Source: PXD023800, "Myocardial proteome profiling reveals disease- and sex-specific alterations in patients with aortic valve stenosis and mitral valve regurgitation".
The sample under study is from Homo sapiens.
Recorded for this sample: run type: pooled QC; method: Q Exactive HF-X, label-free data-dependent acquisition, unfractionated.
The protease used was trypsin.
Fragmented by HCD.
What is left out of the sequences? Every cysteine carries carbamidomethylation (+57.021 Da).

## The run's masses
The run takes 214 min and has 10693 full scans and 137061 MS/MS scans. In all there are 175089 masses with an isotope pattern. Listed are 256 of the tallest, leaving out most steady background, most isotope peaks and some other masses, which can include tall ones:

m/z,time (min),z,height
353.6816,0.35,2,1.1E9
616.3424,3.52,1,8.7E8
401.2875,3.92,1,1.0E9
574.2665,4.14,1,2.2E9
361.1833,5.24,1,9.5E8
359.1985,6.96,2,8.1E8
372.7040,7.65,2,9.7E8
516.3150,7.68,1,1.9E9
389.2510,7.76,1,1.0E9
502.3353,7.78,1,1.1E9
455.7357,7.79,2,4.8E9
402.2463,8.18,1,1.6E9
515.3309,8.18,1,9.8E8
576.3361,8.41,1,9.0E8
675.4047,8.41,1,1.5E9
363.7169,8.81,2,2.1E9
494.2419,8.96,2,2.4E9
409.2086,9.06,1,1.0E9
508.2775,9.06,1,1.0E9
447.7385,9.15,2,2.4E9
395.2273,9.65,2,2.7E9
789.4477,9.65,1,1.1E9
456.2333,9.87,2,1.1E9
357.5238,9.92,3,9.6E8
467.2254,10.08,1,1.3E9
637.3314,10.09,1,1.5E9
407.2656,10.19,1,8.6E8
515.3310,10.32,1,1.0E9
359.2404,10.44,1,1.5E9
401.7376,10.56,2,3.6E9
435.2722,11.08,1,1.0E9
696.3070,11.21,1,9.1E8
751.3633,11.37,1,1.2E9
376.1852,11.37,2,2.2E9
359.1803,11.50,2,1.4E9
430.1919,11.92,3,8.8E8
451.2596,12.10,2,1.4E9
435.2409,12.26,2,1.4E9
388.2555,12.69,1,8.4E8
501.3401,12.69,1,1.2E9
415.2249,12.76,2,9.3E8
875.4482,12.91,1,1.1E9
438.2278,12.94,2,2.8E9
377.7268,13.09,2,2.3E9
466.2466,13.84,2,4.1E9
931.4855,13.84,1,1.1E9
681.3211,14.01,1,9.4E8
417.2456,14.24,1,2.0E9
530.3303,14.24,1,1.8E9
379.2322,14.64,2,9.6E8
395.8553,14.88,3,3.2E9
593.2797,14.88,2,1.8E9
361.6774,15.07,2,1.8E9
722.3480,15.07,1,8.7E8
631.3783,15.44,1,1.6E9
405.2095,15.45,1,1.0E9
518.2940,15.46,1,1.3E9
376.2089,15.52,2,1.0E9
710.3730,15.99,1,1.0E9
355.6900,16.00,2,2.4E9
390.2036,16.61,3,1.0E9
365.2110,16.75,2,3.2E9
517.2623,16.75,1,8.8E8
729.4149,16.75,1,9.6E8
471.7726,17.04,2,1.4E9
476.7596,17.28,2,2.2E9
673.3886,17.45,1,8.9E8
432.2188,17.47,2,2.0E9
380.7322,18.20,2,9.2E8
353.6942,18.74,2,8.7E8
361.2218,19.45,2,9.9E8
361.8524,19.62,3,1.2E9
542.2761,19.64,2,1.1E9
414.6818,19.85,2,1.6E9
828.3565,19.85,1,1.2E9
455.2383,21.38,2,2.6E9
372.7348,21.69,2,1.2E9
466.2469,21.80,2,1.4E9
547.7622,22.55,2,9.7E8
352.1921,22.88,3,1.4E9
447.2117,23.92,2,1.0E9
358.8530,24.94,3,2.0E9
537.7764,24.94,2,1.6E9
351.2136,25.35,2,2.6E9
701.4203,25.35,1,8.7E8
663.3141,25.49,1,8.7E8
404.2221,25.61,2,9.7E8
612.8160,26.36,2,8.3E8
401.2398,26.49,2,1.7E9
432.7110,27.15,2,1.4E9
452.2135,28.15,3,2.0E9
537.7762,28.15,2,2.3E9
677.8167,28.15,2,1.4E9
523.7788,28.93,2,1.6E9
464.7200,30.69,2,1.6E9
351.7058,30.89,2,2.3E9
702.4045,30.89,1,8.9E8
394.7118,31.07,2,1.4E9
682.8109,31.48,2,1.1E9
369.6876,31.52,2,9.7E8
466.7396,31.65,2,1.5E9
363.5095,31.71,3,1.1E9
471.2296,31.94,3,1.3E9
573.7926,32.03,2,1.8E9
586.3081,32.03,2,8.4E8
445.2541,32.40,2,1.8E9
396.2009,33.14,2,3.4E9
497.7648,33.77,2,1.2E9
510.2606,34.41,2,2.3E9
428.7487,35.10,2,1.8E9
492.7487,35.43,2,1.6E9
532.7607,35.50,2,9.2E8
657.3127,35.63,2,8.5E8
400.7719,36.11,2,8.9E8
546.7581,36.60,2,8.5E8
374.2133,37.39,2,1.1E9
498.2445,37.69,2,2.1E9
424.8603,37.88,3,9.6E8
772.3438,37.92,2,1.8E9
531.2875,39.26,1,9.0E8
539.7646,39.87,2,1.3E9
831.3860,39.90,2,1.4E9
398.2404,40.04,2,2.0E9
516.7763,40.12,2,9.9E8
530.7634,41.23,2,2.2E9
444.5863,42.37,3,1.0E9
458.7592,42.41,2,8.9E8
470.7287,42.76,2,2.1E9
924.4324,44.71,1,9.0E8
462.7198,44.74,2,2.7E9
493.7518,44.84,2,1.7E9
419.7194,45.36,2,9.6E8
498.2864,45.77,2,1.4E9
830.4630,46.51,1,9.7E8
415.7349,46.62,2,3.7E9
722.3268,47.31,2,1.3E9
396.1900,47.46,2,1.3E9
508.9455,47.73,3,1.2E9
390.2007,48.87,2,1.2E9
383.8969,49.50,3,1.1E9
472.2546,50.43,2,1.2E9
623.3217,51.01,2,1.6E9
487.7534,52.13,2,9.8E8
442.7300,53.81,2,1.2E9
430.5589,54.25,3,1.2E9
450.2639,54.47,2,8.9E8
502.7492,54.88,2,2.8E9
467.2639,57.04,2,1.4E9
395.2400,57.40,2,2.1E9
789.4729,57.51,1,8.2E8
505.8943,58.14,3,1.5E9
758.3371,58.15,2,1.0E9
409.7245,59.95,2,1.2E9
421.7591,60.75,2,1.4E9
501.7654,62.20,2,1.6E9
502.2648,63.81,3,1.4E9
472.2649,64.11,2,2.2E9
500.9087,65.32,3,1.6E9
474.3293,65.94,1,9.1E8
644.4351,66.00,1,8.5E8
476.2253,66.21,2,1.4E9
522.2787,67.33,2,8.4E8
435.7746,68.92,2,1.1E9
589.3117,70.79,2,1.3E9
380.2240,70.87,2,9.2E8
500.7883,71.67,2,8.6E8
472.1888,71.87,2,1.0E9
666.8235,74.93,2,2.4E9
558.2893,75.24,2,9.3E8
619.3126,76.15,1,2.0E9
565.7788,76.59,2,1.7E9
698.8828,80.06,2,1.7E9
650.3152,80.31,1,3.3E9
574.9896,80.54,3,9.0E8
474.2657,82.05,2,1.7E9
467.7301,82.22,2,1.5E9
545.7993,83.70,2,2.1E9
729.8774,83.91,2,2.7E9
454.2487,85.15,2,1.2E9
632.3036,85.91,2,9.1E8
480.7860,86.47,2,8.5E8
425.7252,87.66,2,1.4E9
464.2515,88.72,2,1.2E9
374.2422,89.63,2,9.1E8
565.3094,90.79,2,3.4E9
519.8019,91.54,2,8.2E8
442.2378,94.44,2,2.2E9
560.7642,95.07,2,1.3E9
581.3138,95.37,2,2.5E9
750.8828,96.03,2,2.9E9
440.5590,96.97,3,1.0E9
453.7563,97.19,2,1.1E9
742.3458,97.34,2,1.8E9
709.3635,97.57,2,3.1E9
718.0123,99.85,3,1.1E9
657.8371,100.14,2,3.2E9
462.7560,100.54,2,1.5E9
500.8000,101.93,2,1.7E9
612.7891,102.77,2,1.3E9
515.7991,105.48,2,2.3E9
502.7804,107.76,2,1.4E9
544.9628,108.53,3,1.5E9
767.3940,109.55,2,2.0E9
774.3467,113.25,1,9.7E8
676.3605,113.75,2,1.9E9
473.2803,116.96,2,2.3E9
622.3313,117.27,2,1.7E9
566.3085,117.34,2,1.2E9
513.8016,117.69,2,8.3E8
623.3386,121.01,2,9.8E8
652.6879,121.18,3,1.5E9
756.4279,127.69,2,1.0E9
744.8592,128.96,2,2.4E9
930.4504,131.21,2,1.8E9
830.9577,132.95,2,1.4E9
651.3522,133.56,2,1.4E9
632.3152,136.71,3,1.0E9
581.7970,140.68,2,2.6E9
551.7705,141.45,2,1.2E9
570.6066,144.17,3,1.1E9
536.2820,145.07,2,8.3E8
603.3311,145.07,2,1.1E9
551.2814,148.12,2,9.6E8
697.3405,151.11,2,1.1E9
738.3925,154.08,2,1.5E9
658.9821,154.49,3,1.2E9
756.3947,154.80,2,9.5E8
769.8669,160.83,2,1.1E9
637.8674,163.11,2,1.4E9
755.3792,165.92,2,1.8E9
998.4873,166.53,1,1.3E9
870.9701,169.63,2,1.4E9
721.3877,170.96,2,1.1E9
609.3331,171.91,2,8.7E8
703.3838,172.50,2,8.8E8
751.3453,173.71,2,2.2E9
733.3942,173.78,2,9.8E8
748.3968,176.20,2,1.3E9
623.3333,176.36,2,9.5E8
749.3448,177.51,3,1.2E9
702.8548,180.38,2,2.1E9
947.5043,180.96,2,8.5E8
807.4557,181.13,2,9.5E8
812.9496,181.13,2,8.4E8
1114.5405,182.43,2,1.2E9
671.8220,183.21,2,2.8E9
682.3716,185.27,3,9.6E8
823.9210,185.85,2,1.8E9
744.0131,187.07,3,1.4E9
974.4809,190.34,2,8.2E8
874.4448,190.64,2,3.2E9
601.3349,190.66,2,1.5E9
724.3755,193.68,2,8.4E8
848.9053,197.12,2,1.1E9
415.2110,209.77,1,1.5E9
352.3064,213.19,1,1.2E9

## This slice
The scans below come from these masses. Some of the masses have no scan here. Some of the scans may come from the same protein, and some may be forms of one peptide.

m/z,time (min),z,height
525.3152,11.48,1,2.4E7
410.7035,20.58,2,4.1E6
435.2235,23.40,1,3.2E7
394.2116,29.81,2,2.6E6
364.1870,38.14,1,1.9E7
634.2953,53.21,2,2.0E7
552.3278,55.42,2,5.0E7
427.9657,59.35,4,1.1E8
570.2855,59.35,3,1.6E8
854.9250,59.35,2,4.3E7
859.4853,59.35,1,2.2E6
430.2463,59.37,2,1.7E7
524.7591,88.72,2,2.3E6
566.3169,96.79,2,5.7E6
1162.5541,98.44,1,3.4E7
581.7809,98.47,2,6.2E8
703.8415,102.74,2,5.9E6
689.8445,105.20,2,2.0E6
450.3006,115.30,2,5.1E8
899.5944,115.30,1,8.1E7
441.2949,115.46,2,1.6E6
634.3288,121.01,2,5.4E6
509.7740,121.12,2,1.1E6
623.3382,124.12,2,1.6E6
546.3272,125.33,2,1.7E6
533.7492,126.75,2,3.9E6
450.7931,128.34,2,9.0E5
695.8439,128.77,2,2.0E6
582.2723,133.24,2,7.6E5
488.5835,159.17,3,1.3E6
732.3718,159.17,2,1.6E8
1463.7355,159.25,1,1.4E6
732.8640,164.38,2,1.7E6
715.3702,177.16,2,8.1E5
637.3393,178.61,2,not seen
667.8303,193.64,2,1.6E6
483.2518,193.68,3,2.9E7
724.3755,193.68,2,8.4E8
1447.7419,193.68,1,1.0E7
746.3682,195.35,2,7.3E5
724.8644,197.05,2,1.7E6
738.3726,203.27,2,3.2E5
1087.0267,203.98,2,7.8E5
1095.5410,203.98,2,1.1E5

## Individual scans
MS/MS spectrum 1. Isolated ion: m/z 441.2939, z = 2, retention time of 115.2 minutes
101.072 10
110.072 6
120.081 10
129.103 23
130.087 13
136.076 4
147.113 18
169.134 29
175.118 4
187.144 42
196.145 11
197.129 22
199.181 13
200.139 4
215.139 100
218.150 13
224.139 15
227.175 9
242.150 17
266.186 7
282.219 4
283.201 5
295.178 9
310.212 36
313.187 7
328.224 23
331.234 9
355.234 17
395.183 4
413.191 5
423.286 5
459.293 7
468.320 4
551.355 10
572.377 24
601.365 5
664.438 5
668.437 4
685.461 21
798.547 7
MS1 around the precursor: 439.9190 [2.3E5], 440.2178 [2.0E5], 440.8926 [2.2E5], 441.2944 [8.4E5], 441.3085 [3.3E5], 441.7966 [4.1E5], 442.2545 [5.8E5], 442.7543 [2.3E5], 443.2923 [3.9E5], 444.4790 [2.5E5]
Peptide candidates:
* T[Dehydrated]LLLQIAK	90%
Annotation:
101.07	Q immonium
129.10	y1-H2O
130.09	y1-NH3
147.11	y1
169.13	a2
197.13	b2
200.14	y2-H2O
218.15	y2
282.22	a3
310.21	b3
313.19	internal-QIA
331.23	y3
355.23	internal-LLQ
459.29	y4
468.32	internal-LLLQ
551.36	b5
572.38	y5
664.44	b6
668.44	y6-NH3
685.46	y6
798.55	y7

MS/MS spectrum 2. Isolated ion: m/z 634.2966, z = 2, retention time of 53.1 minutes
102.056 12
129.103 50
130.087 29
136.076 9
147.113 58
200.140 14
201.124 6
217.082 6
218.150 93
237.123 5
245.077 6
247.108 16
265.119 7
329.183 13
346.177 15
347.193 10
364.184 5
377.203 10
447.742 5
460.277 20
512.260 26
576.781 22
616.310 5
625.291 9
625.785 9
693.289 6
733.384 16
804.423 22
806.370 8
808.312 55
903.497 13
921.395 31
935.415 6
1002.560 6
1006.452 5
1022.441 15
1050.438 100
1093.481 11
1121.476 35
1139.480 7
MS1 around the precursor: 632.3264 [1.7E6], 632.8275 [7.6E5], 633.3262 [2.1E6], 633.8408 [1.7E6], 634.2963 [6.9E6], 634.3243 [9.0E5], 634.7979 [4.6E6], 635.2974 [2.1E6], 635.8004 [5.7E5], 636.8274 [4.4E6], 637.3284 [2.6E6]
Peptide candidates:
* DEERYDIEAK	99%
Annotation:
102.06	E immonium
129.10	y1-H2O
130.09	y1-NH3
136.08	Y immonium
147.11	y1
200.14	y2-H2O
201.12	y2-NH3
217.08	a2
218.15	y2
245.08	b2
329.18	y3-H2O
347.19	y3
447.74	y7^2
460.28	y4
512.26	y8^2
576.78	y9^2
625.29	precursor-H2O^2
625.79	precursor-NH3^2
693.29	b5
808.31	b6
921.40	b7
1022.44	a8
1050.44	b8
1093.48	a9
1121.48	b9

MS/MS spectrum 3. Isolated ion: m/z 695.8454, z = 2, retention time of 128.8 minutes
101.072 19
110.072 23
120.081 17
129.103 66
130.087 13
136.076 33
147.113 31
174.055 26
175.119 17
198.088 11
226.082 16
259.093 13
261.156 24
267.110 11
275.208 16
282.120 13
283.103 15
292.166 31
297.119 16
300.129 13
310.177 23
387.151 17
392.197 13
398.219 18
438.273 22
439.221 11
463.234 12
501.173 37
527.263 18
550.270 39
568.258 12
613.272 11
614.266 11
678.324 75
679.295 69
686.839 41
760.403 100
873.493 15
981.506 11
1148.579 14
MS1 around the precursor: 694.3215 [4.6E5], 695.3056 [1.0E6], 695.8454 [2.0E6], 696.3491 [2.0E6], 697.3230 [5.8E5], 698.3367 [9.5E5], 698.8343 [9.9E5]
Peptide candidates:
* QNGW[Dioxidation]LPISAMNK	90%
Annotation:
101.07	a1
129.10	y1-H2O
130.09	y1-NH3
147.11	y1
226.08	b2-NH3
261.16	y2
282.12	b3-H2O
283.10	b3-NH3
300.13	b3
392.20	y3
463.23	y4
501.17	b4-NH3
550.27	y5
613.27	b5-H2O
686.84	precursor-H2O^2
760.40	y7
873.49	y8
1148.58	y10

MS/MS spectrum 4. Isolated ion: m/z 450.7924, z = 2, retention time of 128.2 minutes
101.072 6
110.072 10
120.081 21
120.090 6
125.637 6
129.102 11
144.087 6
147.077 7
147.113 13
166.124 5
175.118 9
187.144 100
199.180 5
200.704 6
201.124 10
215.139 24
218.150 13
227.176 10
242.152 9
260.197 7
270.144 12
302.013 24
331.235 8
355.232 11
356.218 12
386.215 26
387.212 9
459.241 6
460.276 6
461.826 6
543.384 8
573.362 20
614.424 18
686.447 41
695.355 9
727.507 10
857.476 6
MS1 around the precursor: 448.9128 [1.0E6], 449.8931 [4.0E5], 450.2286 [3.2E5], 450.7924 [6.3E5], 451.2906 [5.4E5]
Compared with scan 1, this peptide measures about 19.00 Da heavier. The peaks in common include scan 1's y1, y2 and y3.
Peptide candidates:
* TLLLQ[Deamidated]IAK	99%
Annotation:
129.10	y1-H2O
147.11	y1
187.14	a2
199.18	internal-LL-CO
201.12	y2-NH3
215.14	b2
218.15	y2
227.18	internal-LL
331.24	y3
356.22	internal-LLQ[Deamidated]
460.28	y4
573.36	y5
686.45	y6

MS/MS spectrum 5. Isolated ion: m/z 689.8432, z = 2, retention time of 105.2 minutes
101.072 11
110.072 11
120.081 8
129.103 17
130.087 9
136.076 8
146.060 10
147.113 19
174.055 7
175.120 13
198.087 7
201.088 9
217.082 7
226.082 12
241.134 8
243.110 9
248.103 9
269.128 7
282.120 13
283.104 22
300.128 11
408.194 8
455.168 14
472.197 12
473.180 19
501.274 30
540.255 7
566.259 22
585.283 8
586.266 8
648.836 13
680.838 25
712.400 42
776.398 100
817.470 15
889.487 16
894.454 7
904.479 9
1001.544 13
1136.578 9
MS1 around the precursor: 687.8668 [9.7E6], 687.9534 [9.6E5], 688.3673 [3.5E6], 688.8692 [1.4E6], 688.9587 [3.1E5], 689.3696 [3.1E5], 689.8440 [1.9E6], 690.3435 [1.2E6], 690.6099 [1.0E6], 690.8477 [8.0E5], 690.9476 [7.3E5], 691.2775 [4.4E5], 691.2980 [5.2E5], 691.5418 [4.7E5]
Compared with scan 3, the neutral mass is about 12.00 Da lighter. The peaks in common include scan 3's b3 and y1. Shifted by that mass: that scan's y10 to 1136.58.
Peptide candidates:
* QNGW[Trp->Kynurenin]LPISAM[Oxidation]NK	90%
Annotation:
101.07	a1
129.10	y1-H2O
130.09	y1-NH3
147.11	y1
226.08	b2-NH3
243.11	b2
248.10	internal-GW[Trp->Kynurenin]
282.12	b3-H2O
283.10	b3-NH3
300.13	b3
408.19	y3
472.20	b4-H2O
473.18	b4-NH3
566.26	y5
585.28	b5-H2O
586.27	b5-NH3
680.84	precursor-H2O^2
712.40	y7-CH4SO
776.40	y7
889.49	y8
1136.58	y10

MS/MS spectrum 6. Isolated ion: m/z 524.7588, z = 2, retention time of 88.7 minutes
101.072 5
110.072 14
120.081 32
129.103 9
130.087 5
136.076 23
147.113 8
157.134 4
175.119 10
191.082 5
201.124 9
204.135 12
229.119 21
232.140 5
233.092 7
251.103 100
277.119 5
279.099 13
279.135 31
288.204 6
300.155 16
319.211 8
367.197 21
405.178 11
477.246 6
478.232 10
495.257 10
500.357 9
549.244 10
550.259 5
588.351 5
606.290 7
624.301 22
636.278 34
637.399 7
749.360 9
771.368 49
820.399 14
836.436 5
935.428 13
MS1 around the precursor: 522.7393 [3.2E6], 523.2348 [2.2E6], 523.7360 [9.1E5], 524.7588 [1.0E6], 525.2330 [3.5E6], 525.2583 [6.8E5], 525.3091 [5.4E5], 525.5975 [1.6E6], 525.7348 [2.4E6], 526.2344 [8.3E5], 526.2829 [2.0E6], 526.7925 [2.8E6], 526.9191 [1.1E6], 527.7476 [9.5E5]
Peptide candidates:
* IDALSGMEGR	99%
Annotation:
175.12	y1
201.12	a2
229.12	b2
232.14	y2
300.16	b3
549.24	y5
636.28	y6
749.36	y7
820.40	y8
935.43	y9

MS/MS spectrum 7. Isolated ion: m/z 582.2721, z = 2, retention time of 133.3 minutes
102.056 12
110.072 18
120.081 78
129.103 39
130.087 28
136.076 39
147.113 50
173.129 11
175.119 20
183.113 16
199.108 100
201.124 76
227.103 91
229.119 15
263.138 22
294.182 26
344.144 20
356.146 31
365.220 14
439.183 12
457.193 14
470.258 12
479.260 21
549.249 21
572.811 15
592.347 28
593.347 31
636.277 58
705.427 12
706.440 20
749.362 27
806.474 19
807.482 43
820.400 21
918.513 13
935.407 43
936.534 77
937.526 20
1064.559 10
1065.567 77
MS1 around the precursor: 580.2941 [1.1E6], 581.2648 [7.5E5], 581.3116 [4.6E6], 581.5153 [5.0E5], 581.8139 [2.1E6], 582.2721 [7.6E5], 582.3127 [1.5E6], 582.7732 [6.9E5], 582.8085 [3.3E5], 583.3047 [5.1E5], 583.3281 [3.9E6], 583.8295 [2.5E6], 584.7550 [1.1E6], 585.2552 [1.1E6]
Relative to scan 6, the neutral mass is about 115.03 Da heavier. Shared peaks include that scan's y1, y5, y6, y7 and y8. Shifted by that mass: scan 6's b2 to 344.14 (b3 here).
Peptide candidates:
* N[Deamidated]IDALSGMEGR	98%
Annotation:
102.06	E immonium
175.12	y1
201.12	a2
229.12	b2
344.14	b3
549.25	y5
636.28	y6
749.36	y7
820.40	y8

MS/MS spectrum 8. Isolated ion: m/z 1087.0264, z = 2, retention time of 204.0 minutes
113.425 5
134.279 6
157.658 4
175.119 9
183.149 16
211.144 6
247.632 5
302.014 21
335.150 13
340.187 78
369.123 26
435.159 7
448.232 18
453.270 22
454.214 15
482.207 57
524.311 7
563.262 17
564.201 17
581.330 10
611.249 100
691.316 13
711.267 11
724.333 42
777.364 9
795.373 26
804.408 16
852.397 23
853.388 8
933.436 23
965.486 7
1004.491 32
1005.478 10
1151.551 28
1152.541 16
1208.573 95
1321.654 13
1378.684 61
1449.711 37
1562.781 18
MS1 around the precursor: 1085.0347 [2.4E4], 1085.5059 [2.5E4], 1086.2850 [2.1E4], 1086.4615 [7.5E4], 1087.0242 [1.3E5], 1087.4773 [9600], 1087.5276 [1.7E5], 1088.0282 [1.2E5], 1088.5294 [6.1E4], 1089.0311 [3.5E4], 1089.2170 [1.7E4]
Peptide candidates:
* CQ[Ammonia-loss]PLELAGLGFAELQDLCR	70%
* something else	30%
Annotation:
175.12	y1
183.15	internal-PL-CO
211.14	internal-PL
335.15	y2
340.19	internal-PLE
369.12	b3
448.23	y3
453.27	internal-PLEL
454.21	a4
482.21	b4
524.31	internal-PLELA
563.26	y4
581.33	internal-PLELAG
611.25	b5
691.32	y5
724.33	b6
777.36	b7-H2O
795.37	b7
804.41	y6
852.40	b8
933.44	y7
965.49	b9
1004.49	y8
1005.48	b10-NH3
1151.55	y9
1152.54	b11-NH3
1208.57	y10
1321.65	y11
1378.68	y12
1449.71	y13
1562.78	y14

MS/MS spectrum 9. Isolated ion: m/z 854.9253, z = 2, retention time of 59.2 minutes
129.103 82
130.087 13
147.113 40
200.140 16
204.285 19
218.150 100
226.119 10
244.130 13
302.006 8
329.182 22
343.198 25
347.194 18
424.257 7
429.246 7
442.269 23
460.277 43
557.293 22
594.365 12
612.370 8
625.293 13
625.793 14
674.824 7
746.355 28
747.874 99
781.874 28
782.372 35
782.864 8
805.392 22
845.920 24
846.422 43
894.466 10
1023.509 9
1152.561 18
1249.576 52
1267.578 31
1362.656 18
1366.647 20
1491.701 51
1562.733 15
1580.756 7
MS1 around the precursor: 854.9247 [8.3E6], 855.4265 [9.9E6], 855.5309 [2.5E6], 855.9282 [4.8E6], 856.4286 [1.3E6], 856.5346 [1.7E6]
Against scan 2, this peptide measures about 441.26 Da heavier. The peaks in common include that scan's y1, y2, y3 and y4. Shifted by that mass: that scan's b6 to 1249.58 (b10 here), b7 to 1362.66 (b11 here), b8 to 1491.70 (b12 here), b9 to 1562.73 (b13 here).
Peptide candidates:
* VDKVDEERYDIEAK	99%
Annotation:
129.10	y1-H2O
130.09	y1-NH3
147.11	y1
200.14	y2-H2O
218.15	y2
244.13	internal-DK
329.18	y3-H2O
343.20	b3
347.19	y3
424.26	b4-H2O
442.27	b4
460.28	y4
557.29	b5
625.29	b10^2
625.79	y10-NH3^2
674.82	y11-H2O^2
746.36	b12^2
747.87	y12^2
781.87	b13^2
782.37	b13^2 iso1
805.39	y13^2
845.92	precursor-H2O^2
846.42	precursor-NH3^2
894.47	y7
1023.51	y8
1152.56	y9
1249.58	b10
1267.58	y10
1362.66	b11
1366.65	y11
1491.70	b12
1562.73	b13

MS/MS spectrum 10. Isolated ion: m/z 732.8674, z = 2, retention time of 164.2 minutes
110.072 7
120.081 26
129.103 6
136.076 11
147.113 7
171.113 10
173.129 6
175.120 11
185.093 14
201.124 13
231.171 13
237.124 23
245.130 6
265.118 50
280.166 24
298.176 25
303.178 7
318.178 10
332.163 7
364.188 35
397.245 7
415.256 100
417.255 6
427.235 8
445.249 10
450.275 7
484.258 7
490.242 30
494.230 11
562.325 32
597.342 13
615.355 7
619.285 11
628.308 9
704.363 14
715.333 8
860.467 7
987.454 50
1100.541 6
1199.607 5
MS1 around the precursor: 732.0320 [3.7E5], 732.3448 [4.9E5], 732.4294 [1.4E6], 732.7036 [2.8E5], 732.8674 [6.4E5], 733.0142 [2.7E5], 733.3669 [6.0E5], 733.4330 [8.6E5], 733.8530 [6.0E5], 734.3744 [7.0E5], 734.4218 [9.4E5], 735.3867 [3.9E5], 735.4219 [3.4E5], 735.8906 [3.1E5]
Peptide candidates:
* ISADAM[Oxidation]MQ[Deamidated]ALLGAR	30%
* something else	70%
Annotation:
173.13	a2
175.12	y1
201.12	b2
303.18	y3
860.47	y8

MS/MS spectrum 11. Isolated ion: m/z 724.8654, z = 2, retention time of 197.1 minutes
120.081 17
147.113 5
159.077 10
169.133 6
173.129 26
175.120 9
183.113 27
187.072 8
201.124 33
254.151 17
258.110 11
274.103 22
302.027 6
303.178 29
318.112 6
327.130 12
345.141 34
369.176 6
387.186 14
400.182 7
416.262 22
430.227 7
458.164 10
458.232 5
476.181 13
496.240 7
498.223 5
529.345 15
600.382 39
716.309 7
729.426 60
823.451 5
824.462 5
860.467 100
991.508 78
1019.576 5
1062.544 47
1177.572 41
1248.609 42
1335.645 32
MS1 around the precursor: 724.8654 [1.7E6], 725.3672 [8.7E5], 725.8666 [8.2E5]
Peptide candidates:
* ISADAMMQ[Deamidated]ALLGAR	99%
Annotation:
159.08	internal-SA
173.13	a2
175.12	y1
183.11	b2-H2O
187.07	internal-AD
201.12	b2
254.15	b3-H2O
258.11	internal-ADA
274.10	internal-SAD
303.18	y3
318.11	internal-DAM
345.14	internal-SADA
369.18	b4-H2O
387.19	b4
416.26	y4
529.35	y5
600.38	y6
729.43	y7
860.47	y8
991.51	y9
1062.54	y10
1177.57	y11
1248.61	y12
1335.65	y13

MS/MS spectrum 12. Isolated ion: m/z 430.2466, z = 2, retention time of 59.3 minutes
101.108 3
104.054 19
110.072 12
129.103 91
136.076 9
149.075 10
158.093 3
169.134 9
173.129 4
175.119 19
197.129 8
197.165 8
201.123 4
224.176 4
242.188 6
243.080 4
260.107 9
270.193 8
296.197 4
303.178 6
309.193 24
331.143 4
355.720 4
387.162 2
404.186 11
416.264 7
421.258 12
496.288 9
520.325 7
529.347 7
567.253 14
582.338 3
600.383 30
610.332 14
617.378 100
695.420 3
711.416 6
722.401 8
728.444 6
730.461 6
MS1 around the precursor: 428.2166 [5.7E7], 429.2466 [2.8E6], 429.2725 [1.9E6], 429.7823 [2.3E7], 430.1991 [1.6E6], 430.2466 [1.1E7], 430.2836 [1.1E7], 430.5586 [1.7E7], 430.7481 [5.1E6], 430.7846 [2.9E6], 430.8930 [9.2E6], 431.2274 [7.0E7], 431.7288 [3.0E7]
Compared with scan 11, this peptide measures about 589.24 Da lighter. Shared peaks include that scan's y1, y3, y4, y5 and y6.
Peptide candidates:
* MQALLGAR	99%
Annotation:
104.05	M immonium
158.09	y1-NH3
175.12	y1
243.08	b2-NH3
260.11	b2
303.18	y3
331.14	b3
416.26	y4
529.35	y5
600.38	y6
711.42	y7-NH3
728.44	y7

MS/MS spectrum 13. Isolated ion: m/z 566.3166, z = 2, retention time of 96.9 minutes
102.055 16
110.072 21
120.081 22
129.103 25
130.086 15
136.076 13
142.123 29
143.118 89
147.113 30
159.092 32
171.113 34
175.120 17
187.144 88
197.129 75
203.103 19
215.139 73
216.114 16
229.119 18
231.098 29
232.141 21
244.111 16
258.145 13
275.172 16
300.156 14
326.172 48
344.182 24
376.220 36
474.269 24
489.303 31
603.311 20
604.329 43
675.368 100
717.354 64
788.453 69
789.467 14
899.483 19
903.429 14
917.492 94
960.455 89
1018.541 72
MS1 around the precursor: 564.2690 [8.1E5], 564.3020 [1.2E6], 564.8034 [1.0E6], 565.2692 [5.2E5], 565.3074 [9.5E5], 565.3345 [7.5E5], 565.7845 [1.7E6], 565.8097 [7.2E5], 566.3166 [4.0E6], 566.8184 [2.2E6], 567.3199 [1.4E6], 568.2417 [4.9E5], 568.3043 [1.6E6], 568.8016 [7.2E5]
Peptide candidates:
* ITEIADLTQK	99%
Annotation:
102.06	E immonium
129.10	y1-H2O
130.09	y1-NH3
147.11	y1
187.14	a2
197.13	b2-H2O
203.10	internal-TE-CO
215.14	b2
229.12	internal-DL
231.10	internal-TE
258.15	y2-NH3
275.17	y2
300.16	internal-IAD
326.17	b3-H2O
344.18	b3
376.22	y3
489.30	y4
604.33	y5
675.37	y6
788.45	y7
899.48	y8-H2O
917.49	y8
1018.54	y9

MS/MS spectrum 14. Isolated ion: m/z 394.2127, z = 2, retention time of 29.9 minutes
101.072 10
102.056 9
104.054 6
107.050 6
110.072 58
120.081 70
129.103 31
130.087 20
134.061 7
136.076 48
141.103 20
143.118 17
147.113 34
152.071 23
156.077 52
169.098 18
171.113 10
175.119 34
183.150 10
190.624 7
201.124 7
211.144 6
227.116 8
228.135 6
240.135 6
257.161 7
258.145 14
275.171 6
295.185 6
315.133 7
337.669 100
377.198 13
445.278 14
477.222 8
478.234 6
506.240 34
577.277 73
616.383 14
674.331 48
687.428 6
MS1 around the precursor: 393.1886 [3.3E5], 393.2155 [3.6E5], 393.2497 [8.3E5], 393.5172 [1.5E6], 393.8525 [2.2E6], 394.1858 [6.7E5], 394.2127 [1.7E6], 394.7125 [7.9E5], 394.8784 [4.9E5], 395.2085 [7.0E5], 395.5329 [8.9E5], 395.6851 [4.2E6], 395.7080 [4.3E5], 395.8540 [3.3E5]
Peptide candidates:
* IPAEMAR	98%
Annotation:
102.06	E immonium
104.05	M immonium
175.12	y1
183.15	a2
211.14	b2
337.67	y6^2
377.20	y3
506.24	y4
577.28	y5
674.33	y6

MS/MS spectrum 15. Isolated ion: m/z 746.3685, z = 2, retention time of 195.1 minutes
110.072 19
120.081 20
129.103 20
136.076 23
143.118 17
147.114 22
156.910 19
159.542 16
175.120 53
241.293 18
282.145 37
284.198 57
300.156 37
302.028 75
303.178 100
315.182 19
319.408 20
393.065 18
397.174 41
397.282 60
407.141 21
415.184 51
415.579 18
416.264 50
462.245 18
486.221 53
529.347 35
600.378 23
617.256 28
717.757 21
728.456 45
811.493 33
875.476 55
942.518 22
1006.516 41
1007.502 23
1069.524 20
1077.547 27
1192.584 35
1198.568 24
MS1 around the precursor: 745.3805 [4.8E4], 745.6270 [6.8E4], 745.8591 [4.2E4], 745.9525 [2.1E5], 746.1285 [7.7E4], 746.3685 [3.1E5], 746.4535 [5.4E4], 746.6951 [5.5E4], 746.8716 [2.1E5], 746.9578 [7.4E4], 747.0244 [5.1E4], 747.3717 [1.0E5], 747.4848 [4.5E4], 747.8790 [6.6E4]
Relative to scan 11, the neutral mass is about 43.01 Da heavier. The peaks in common include scan 11's y1, y3, y4, y5 and y6.
Peptide candidates:
* [Formyl]-ISADAMM[Oxidation]QALLGAR	85%
* something else	15%
Annotation:
175.12	y1
282.15	b3-H2O
284.20	internal-LLG
300.16	b3
303.18	y3
397.17	b4-H2O
407.14	internal-MM[Oxidation]Q
415.18	b4
416.26	y4
486.22	b5
529.35	y5
600.38	y6
617.26	b6
875.48	y8
942.52	y9-CH4SO
1006.52	y9
1077.55	y10
1192.58	y11

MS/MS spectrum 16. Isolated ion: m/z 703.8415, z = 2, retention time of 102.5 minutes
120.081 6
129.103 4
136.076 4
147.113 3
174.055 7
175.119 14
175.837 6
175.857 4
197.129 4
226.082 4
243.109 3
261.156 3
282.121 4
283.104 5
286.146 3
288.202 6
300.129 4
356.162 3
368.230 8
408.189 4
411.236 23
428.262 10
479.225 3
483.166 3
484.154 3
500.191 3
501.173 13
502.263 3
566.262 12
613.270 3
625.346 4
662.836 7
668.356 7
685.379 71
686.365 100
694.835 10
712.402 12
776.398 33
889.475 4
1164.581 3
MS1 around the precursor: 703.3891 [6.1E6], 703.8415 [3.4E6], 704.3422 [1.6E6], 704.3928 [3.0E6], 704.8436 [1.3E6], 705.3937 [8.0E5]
Relative to scan 3, this peptide measures about 15.99 Da heavier. The peaks in common include scan 3's b3, y1 and y2. Shifted by that mass: scan 3's y3 to 408.19, y4 to 479.23, y5 to 566.26, y7 to 776.40, y8 to 889.48.
Peptide candidates:
* QNGW[Dioxidation]LPISAM[Oxidation]NK	90%
Annotation:
129.10	y1-H2O
147.11	y1
226.08	b2-NH3
243.11	b2
261.16	y2
282.12	b3-H2O
283.10	b3-NH3
300.13	b3
408.19	y3
479.23	y4
500.19	b4-H2O
501.17	b4-NH3
502.26	y5-CH4SO
566.26	y5
613.27	b5-H2O
694.84	precursor-H2O^2
712.40	y7-CH4SO
776.40	y7
889.48	y8
1164.58	y10

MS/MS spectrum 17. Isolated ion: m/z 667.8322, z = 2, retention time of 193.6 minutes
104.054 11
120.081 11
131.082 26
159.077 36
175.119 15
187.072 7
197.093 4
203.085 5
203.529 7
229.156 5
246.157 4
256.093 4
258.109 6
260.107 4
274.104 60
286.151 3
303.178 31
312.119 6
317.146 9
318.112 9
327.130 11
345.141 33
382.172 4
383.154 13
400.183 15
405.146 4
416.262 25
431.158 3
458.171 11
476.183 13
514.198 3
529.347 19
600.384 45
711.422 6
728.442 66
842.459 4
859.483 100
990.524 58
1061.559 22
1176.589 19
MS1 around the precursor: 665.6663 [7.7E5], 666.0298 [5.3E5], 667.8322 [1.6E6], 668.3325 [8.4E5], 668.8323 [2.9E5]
Relative to scan 12, this peptide measures about 475.17 Da heavier. Recurring here: scan 12's y1, y3, y4, y5, y6 and y7.
Peptide candidates:
* SADAMMQALLGAR	99%
Annotation:
104.05	M immonium
131.08	a2
159.08	b2
175.12	y1
187.07	internal-AD
203.09	internal-AM
246.16	y2
256.09	b3-H2O
258.11	internal-ADA
260.11	internal-MQ
274.10	b3
286.15	y3-NH3
303.18	y3
317.15	a4
318.11	internal-DAM
327.13	b4-H2O
345.14	b4
416.26	y4
458.17	b5-H2O
476.18	b5
529.35	y5
600.38	y6
711.42	y7-NH3
728.44	y7
842.46	y8-NH3
859.48	y8
990.52	y9
1061.56	y10
1176.59	y11

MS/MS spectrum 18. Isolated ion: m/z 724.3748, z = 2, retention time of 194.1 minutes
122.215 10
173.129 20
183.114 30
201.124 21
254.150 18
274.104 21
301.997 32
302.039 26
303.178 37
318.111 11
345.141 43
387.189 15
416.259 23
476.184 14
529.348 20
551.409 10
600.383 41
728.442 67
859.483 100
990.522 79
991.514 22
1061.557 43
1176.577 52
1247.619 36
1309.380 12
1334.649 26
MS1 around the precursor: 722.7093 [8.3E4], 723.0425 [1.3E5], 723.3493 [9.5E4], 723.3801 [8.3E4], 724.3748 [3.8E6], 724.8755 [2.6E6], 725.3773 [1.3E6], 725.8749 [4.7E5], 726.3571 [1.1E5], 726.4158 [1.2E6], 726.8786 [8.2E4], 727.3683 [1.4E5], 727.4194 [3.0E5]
Against scan 11, this peptide measures about 0.98 Da lighter. The peaks in common include that scan's b2, b4, y3, y4, y5 and y6. Shifted by that mass: that scan's y7 to 728.44, y8 to 859.48, y9 to 990.52, y10 to 1061.56, y11 to 1176.58.
Peptide candidates:
* ISADAMMQALLGAR	99%
Annotation:
173.13	a2
183.11	b2-H2O
201.12	b2
254.15	b3-H2O
274.10	internal-SAD
303.18	y3
318.11	internal-DAM
345.14	internal-SADA
387.19	b4
416.26	y4
529.35	y5
600.38	y6
728.44	y7
859.48	y8
990.52	y9
1061.56	y10
1176.58	y11
1247.62	y12
1334.65	y13

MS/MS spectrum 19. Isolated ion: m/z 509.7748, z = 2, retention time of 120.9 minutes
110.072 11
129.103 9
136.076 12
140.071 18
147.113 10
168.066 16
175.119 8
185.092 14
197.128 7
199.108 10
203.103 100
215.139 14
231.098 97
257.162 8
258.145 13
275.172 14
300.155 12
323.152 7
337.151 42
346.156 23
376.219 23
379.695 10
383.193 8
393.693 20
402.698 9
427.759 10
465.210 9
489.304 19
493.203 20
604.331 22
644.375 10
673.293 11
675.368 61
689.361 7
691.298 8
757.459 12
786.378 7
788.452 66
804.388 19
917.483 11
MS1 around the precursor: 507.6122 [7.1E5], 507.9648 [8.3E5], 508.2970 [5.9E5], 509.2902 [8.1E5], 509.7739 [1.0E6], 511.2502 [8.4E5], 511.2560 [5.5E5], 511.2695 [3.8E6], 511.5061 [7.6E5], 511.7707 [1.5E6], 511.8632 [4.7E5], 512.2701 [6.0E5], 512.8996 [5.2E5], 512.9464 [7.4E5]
Relative to scan 13, this peptide measures about 113.08 Da lighter. Recurring here: scan 13's y1, y2, y3, y4, y5, y6 and y7. Moved by the same mass: scan 13's b3 to 231.10 (b2 here).
Peptide candidates:
* TEIADLTQK	99%
Annotation:
129.10	y1-H2O
147.11	y1
197.13	internal-LT-H2O
203.10	a2
215.14	internal-LT
231.10	b2
257.16	y2-H2O
258.15	y2-NH3
275.17	y2
300.16	internal-IAD
376.22	y3
489.30	y4
604.33	y5
675.37	y6
788.45	y7

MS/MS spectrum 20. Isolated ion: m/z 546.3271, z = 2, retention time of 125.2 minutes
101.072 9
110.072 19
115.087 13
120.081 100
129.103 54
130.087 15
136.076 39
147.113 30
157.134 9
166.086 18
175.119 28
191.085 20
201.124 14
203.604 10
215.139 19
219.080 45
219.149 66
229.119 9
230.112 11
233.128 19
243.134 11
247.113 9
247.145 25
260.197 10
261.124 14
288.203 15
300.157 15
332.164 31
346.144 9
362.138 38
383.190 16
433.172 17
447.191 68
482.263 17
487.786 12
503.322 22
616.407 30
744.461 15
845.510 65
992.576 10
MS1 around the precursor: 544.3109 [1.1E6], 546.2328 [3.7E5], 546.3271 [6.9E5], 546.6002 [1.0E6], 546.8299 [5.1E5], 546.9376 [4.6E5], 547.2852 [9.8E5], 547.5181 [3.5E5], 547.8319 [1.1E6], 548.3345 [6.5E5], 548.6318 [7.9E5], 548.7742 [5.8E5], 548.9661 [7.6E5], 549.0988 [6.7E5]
Peptide candidates:
* VFTQLGSVLK	99%
Annotation:
101.07	Q immonium
120.08	F immonium
129.10	y1-H2O
130.09	y1-NH3
147.11	y1
219.15	a2
230.11	internal-TQ
247.15	b2
260.20	y2
487.79	y9-H2O^2
503.32	y5
616.41	y6
744.46	y7
845.51	y8
992.58	y9

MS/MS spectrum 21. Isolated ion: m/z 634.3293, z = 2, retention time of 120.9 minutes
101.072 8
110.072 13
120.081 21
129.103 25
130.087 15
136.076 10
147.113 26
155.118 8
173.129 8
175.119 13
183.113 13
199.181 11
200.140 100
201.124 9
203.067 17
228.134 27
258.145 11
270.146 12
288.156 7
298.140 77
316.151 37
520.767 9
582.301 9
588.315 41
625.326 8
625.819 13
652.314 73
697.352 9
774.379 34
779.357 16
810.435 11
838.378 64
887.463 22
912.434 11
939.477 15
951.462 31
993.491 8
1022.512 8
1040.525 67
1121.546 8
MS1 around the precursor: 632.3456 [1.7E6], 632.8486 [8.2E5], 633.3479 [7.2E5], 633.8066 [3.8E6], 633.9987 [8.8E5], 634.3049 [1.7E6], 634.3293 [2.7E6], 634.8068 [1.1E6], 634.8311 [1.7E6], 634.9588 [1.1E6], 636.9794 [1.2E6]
Peptide candidates:
* NITEIADLTQK and a sodium ion in place of a proton (+21.982 Da), position not fixed by the fragments	90%
Annotation:
101.07	Q immonium
129.10	y1-H2O
130.09	y1-NH3
147.11	y1
200.14	a2
228.13	b2
258.15	y2-NH3
520.77	y9^2
625.33	precursor-H2O^2
625.82	precursor-NH3^2
697.35	y6
779.36	b7
810.44	y7
939.48	y8
993.49	b9
1022.51	y9-H2O
1040.53	y9
1121.55	b10

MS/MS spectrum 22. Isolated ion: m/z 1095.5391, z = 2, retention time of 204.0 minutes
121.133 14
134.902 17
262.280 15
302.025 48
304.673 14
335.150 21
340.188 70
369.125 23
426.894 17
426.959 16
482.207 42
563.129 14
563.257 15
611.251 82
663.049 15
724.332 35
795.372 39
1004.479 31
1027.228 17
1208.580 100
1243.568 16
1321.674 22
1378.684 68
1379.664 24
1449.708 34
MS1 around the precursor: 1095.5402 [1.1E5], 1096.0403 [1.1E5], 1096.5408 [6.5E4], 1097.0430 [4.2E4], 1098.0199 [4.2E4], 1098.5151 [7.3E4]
Peptide candidates:
* CQPLELAGLGFAELQDLCR	85%
* something else	15%
Annotation:
335.15	y2
340.19	internal-PLE
369.13	b3-NH3
482.21	b4-NH3
563.26	y4
611.25	b5-NH3
724.33	b6-NH3
795.37	b7-NH3
1004.48	y8
1208.58	y10
1321.67	y11
1378.68	y12
1449.71	y13

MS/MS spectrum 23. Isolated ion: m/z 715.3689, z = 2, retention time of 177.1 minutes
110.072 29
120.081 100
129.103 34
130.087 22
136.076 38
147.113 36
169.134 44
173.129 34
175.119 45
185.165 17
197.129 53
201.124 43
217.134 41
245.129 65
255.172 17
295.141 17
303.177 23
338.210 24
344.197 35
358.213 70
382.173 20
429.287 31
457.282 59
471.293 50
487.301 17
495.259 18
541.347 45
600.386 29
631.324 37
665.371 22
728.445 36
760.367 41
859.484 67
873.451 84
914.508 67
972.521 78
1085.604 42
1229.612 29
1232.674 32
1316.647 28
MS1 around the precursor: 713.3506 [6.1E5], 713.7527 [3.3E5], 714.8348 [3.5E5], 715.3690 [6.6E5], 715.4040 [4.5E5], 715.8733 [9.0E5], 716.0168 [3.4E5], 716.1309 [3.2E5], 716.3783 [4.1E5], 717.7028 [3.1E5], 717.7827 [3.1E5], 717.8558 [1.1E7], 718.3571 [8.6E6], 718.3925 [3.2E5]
Peptide candidates: unknown

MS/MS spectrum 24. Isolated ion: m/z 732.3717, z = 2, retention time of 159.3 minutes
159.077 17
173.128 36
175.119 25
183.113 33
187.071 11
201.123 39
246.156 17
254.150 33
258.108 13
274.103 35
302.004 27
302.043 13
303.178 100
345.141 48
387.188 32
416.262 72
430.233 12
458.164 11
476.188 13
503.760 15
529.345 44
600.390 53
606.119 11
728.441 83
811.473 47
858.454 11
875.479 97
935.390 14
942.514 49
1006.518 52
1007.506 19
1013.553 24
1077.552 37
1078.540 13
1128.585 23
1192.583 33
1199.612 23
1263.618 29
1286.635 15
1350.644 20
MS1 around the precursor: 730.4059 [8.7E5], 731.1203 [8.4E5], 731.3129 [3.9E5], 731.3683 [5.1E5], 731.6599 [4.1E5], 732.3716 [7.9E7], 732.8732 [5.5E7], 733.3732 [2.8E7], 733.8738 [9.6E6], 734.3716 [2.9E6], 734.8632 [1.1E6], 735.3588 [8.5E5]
Compared with scan 18, this peptide measures about 15.99 Da heavier. Shared peaks include that scan's b2, b4, y3, y4, y5, y6 and y7. Moved by the same mass: that scan's y8 to 875.48, y9 to 1006.52, y10 to 1077.55, y11 to 1192.58, y12 to 1263.62.
Peptide candidates:
* ISADAMM[Oxidation]QALLGAR	99%
Annotation:
159.08	internal-SA
173.13	a2
175.12	y1
183.11	b2-H2O
187.07	internal-AD
201.12	b2
246.16	y2
254.15	b3-H2O
258.11	internal-ADA
274.10	internal-SAD
303.18	y3
345.14	internal-SADA
387.19	b4
416.26	y4
503.76	y9^2
529.35	y5
600.39	y6
728.44	y7
811.47	y8-CH4SO
858.45	y8-NH3
875.48	y8
935.39	b9
942.51	y9-CH4SO
1006.52	y9
1013.55	y10-CH4SO
1077.55	y10
1128.59	y11-CH4SO
1192.58	y11
1263.62	y12
1350.64	y13

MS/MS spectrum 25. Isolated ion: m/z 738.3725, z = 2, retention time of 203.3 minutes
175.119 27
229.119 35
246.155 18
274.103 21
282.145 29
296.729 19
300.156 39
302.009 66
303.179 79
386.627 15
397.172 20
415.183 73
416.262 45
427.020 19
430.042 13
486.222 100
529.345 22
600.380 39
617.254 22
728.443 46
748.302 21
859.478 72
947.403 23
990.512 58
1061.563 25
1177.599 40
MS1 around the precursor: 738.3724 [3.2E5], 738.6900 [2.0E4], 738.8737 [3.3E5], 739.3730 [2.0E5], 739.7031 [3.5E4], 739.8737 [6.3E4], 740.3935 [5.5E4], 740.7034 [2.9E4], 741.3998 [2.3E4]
Relative to scan 15, this peptide measures about 15.99 Da lighter. Shared peaks include scan 15's b4, b5, b6, y1, y3, y4, y5 and y6. Moved by the same mass: scan 15's y8 to 859.48, y9 to 990.51, y10 to 1061.56.
Peptide candidates:
* [Formyl]-ISADAMMQALLGAR	85%
* something else	15%
Annotation:
175.12	y1
229.12	b2
246.16	y2
274.10	internal-SAD
282.15	b3-H2O
300.16	b3
303.18	y3
397.17	b4-H2O
415.18	b4
416.26	y4
486.22	b5
529.35	y5
600.38	y6
617.25	b6
728.44	y7
748.30	b7
859.48	y8
947.40	b9
990.51	y9
1061.56	y10

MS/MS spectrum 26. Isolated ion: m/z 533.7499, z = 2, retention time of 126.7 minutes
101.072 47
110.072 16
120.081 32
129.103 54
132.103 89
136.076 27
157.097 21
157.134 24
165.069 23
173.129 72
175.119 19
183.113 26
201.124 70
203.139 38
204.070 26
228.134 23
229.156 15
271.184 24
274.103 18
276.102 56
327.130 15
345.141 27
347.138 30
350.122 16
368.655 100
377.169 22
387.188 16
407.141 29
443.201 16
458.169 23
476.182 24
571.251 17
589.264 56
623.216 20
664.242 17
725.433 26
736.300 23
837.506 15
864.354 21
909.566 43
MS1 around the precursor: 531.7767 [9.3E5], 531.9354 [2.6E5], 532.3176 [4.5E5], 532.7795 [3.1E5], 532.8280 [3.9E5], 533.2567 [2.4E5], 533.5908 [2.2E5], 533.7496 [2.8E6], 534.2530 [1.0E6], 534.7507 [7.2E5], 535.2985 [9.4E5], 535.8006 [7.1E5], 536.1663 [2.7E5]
Compared with scan 24, the neutral mass is about 397.24 Da lighter. The peaks in common include scan 24's b2 and b4. Moved by the same mass: that scan's y5 to 132.10 (y1 here).
Peptide candidates:
* ISADAMM[Oxidation]QAL	95%
Annotation:
101.07	Q immonium
132.10	y1
173.13	a2
183.11	b2-H2O
201.12	b2
203.14	y2
274.10	internal-SAD
345.14	internal-SADA
347.14	internal-M[Oxidation]QA
350.12	internal-AMM[Oxidation]
387.19	b4
407.14	internal-MM[Oxidation]Q
571.25	b6-H2O
589.26	b6
736.30	b7
864.35	b8

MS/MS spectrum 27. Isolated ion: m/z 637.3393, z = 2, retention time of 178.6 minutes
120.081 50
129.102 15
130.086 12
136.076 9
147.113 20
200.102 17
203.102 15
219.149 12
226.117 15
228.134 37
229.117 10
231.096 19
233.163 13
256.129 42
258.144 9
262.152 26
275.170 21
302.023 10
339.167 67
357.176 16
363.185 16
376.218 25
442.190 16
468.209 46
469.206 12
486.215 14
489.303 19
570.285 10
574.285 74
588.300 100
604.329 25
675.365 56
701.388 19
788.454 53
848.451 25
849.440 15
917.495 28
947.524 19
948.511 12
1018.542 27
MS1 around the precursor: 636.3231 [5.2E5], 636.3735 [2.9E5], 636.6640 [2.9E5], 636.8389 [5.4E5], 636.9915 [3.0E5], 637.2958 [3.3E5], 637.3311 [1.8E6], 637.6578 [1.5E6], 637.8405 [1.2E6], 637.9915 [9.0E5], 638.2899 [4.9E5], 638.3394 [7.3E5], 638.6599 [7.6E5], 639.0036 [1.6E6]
Relative to scan 13, this peptide measures about 142.05 Da heavier. Shared peaks include scan 13's y2, y3, y4, y5, y6, y7, y8 and y9. Shifted by that mass: scan 13's b2 to 357.18 (b3 here), b3 to 486.22 (b4 here).
Peptide candidates:
* [Formyl]-NITEIADLTQK	90%
Annotation:
129.10	y1-H2O
130.09	y1-NH3
147.11	y1
203.10	internal-TE-CO
228.13	a2
229.12	internal-DL
231.10	internal-TE
256.13	b2
258.14	y2-NH3
275.17	y2
339.17	b3-H2O
357.18	b3
376.22	y3
468.21	b4-H2O
486.22	b4
489.30	y4
604.33	y5
675.37	y6
788.45	y7
917.50	y8
1018.54	y9

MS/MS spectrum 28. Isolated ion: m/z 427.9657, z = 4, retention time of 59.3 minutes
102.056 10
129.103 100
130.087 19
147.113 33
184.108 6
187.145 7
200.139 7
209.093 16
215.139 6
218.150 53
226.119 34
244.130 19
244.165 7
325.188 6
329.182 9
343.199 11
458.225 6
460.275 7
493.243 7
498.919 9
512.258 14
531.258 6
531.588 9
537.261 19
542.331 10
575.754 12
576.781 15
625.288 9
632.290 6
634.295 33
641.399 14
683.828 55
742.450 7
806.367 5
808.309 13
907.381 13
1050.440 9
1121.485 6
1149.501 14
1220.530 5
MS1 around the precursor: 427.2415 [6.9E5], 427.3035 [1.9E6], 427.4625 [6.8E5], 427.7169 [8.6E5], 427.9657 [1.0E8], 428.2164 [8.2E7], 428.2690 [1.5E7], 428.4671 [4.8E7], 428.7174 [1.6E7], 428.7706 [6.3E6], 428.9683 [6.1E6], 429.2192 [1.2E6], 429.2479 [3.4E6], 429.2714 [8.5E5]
The same neutral mass as scan 9, at another charge and at about the same time. Recurring here: that scan's b3, b10^2, y1, y2 and y4.
Peptide candidates:
* VDKVDEERYDIEAK	99%
Annotation:
102.06	E immonium
129.10	y1-H2O
130.09	y1-NH3
147.11	y1
200.14	y2-H2O
218.15	y2
244.13	internal-DK
325.19	b3-H2O
329.18	y3-H2O
343.20	b3
458.23	internal-DKVD
460.28	y4
498.92	y12^3
512.26	y8^2
537.26	y13^3
576.78	y9^2
625.29	b10^2
634.30	y10^2
683.83	y11^2

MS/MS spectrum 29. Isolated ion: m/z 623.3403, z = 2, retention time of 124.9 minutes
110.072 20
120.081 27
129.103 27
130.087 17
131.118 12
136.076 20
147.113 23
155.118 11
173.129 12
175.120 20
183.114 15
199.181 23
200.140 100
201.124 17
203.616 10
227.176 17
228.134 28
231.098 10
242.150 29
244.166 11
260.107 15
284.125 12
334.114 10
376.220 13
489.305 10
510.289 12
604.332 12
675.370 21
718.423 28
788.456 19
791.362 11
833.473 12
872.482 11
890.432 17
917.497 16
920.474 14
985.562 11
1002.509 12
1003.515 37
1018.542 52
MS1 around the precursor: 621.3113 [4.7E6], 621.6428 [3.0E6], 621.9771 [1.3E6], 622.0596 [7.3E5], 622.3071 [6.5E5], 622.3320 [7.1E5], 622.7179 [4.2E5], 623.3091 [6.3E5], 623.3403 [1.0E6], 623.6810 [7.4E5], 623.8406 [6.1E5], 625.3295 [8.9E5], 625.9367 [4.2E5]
Relative to scan 21, the neutral mass is about 21.98 Da lighter. Shared peaks include that scan's b2 and y1. Shifted by that mass: scan 21's y6 to 675.37, y7 to 788.46, y8 to 917.50, y9 to 1018.54.
Peptide candidates:
* NITEIADLTQK	99%
Annotation:
129.10	y1-H2O
130.09	y1-NH3
147.11	y1
200.14	a2
228.13	b2
376.22	y3
489.31	y4
604.33	y5
675.37	y6
788.46	y7
917.50	y8
1018.54	y9

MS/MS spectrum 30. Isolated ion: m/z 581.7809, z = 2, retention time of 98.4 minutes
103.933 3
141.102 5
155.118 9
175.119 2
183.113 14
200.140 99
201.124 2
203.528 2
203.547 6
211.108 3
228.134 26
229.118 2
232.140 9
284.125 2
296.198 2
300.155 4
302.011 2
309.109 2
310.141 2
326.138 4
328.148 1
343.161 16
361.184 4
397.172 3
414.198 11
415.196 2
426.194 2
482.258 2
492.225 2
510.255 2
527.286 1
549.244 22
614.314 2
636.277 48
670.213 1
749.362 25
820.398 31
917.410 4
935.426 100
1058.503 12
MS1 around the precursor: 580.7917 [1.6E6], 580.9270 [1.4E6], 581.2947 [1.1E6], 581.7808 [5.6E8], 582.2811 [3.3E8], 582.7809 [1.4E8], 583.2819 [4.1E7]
Relative to scan 7, this peptide measures about 0.98 Da lighter. The peaks in common include scan 7's y1, y5, y6, y7 and y8. Shifted by that mass: that scan's b2 to 228.13, b3 to 343.16.
Peptide candidates:
* NIDALSGMEGR	99%
Annotation:
175.12	y1
183.11	internal-LS-H2O
200.14	a2
201.12	internal-LS
211.11	b2-NH3
228.13	b2
229.12	internal-ID
232.14	y2
300.16	internal-IDA
326.14	b3-NH3
343.16	b3
361.18	y3
397.17	b4-NH3
414.20	b4
492.23	y4
510.26	b5-NH3
527.29	b5
549.24	y5
614.31	b6
636.28	y6
749.36	y7
820.40	y8
917.41	y9-H2O
935.43	y9

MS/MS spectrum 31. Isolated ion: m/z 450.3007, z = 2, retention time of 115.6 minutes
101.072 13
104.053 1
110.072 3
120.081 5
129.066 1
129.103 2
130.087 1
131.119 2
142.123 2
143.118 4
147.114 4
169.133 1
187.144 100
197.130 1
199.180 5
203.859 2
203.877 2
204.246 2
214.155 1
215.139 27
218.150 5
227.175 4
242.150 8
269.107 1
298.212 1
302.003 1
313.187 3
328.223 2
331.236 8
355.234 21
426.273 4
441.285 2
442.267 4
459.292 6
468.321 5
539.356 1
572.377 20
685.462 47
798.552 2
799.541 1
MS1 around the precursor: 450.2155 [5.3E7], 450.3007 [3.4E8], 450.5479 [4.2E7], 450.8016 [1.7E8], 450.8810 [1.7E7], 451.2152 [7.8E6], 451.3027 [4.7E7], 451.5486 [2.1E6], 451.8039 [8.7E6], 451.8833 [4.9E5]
Against scan 4, this peptide measures about 0.98 Da lighter. Shared peaks include that scan's b2, y1, y2 and y3. Shifted by that mass: that scan's y4 to 459.29, y5 to 572.38, y6 to 685.46.
Peptide candidates:
* TLLLQIAK	99%
Annotation:
101.07	Q immonium
129.10	y1-H2O
130.09	y1-NH3
147.11	y1
187.14	a2
197.13	b2-H2O
199.18	internal-LL-CO
214.16	internal-LQ-CO
215.14	b2
218.15	y2
227.18	internal-LL
242.15	internal-LQ
313.19	internal-QIA
328.22	b3
331.24	y3
355.23	internal-LLQ
426.27	internal-LQIA
441.29	y4-H2O
442.27	y4-NH3
459.29	y4
468.32	internal-LLLQ
572.38	y5
685.46	y6
798.55	y7

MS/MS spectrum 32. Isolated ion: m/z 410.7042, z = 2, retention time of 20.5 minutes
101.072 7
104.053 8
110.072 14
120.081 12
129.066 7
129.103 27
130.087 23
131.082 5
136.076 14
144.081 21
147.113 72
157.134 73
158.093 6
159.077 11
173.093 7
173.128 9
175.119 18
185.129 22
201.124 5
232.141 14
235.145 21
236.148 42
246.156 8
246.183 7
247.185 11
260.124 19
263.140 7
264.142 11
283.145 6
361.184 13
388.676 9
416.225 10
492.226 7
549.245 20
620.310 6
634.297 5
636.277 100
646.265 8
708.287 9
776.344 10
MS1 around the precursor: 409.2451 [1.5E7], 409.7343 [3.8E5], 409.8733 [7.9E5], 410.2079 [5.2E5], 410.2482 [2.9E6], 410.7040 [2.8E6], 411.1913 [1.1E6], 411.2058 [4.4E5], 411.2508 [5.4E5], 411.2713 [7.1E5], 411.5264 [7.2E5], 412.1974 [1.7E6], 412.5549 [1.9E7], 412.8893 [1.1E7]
Against scan 6, the neutral mass is about 228.11 Da lighter. The peaks in common include that scan's y1, y2, y5 and y6.
Peptide candidates:
* ALSGMEGR	99%
Annotation:
104.05	M immonium
157.13	a2
158.09	y1-NH3
175.12	y1
185.13	b2
232.14	y2
361.18	y3
492.23	y4
549.25	y5
636.28	y6

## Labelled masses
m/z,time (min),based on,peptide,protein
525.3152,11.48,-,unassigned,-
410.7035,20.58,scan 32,ALSGMEGR,TNNI3
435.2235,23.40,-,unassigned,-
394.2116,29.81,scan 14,IPAEMAR,DMPK
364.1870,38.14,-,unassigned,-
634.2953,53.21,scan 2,DEERYDIEAK,TNNI3 (or a close relative)
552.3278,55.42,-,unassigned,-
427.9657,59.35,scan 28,VDKVDEERYDIEAK,TNNI3
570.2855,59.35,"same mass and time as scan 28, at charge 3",VDKVDEERYDIEAK,TNNI3
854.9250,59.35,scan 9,VDKVDEERYDIEAK,TNNI3
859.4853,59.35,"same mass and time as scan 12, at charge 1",MQALLGAR,TNNI3
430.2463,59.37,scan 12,MQALLGAR,TNNI3
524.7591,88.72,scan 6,IDALSGMEGR,TNNI3
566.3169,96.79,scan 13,ITEIADLTQK,TNNI3
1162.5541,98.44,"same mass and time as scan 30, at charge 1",NIDALSGMEGR,TNNI3
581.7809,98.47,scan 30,NIDALSGMEGR,TNNI3
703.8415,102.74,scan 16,QNGW[Dioxidation]LPISAM[Oxidation]NK,NDUFV2
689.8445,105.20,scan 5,QNGW[Trp->Kynurenin]LPISAM[Oxidation]NK,NDUFV2
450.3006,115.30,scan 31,TLLLQIAK,TNNI3
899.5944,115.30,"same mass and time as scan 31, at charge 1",TLLLQIAK,TNNI3
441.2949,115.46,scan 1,T[Dehydrated]LLLQIAK,TNNI3
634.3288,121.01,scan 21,"NITEIADLTQK, carrying a sodium ion in place of a proton (+21.982 Da) at an undetermined site",TNNI3
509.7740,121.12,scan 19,TEIADLTQK,TNNI3
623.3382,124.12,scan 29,NITEIADLTQK,TNNI3
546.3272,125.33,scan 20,VFTQLGSVLK,NDUFAF7
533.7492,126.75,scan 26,ISADAMM[Oxidation]QAL,TNNI3
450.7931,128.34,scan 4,TLLLQ[Deamidated]IAK,TNNI3
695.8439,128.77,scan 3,QNGW[Dioxidation]LPISAMNK,NDUFV2
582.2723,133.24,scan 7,N[Deamidated]IDALSGMEGR,TNNI3
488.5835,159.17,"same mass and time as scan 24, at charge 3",ISADAMM[Oxidation]QALLGAR,TNNI3
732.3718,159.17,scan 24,ISADAMM[Oxidation]QALLGAR,TNNI3
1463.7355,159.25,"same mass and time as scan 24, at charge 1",ISADAMM[Oxidation]QALLGAR,TNNI3
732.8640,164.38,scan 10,ISADAM[Oxidation]MQ[Deamidated]ALLGAR (only a guess),"TNNI3, if the peptide is right"
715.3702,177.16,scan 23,unassigned,-
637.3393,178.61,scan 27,[Formyl]-NITEIADLTQK,TNNI3
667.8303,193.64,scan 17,SADAMMQALLGAR,TNNI3
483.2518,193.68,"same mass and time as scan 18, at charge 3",ISADAMMQALLGAR,TNNI3
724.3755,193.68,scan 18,ISADAMMQALLGAR,TNNI3
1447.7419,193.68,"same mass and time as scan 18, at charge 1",ISADAMMQALLGAR,TNNI3
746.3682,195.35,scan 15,[Formyl]-ISADAMM[Oxidation]QALLGAR,TNNI3
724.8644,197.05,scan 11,ISADAMMQ[Deamidated]ALLGAR,TNNI3
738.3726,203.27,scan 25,[Formyl]-ISADAMMQALLGAR,TNNI3
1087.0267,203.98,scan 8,CQ[Ammonia-loss]PLELAGLGFAELQDLCR (uncertain),"TNNI3, if the peptide is right"
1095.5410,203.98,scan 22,CQPLELAGLGFAELQDLCR,TNNI3

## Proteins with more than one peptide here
- Scans 1, 2, 4, 6, 7, 9, 11, 12, 13, 15, 17, 18, 19, 21, 22, 24, 25, 26, 27, 28, 29, 30, 31 and 32: 14 peptides of Troponin I, cardiac muscle (TNNI3, P19429). These scans cover residues 51-58, 80-98, 104-117, 121-131, 149-162 and 194-204 of its 210 residues. 1 of the peptides could also come from a close relative. Scans 8 and 10 may belong here too.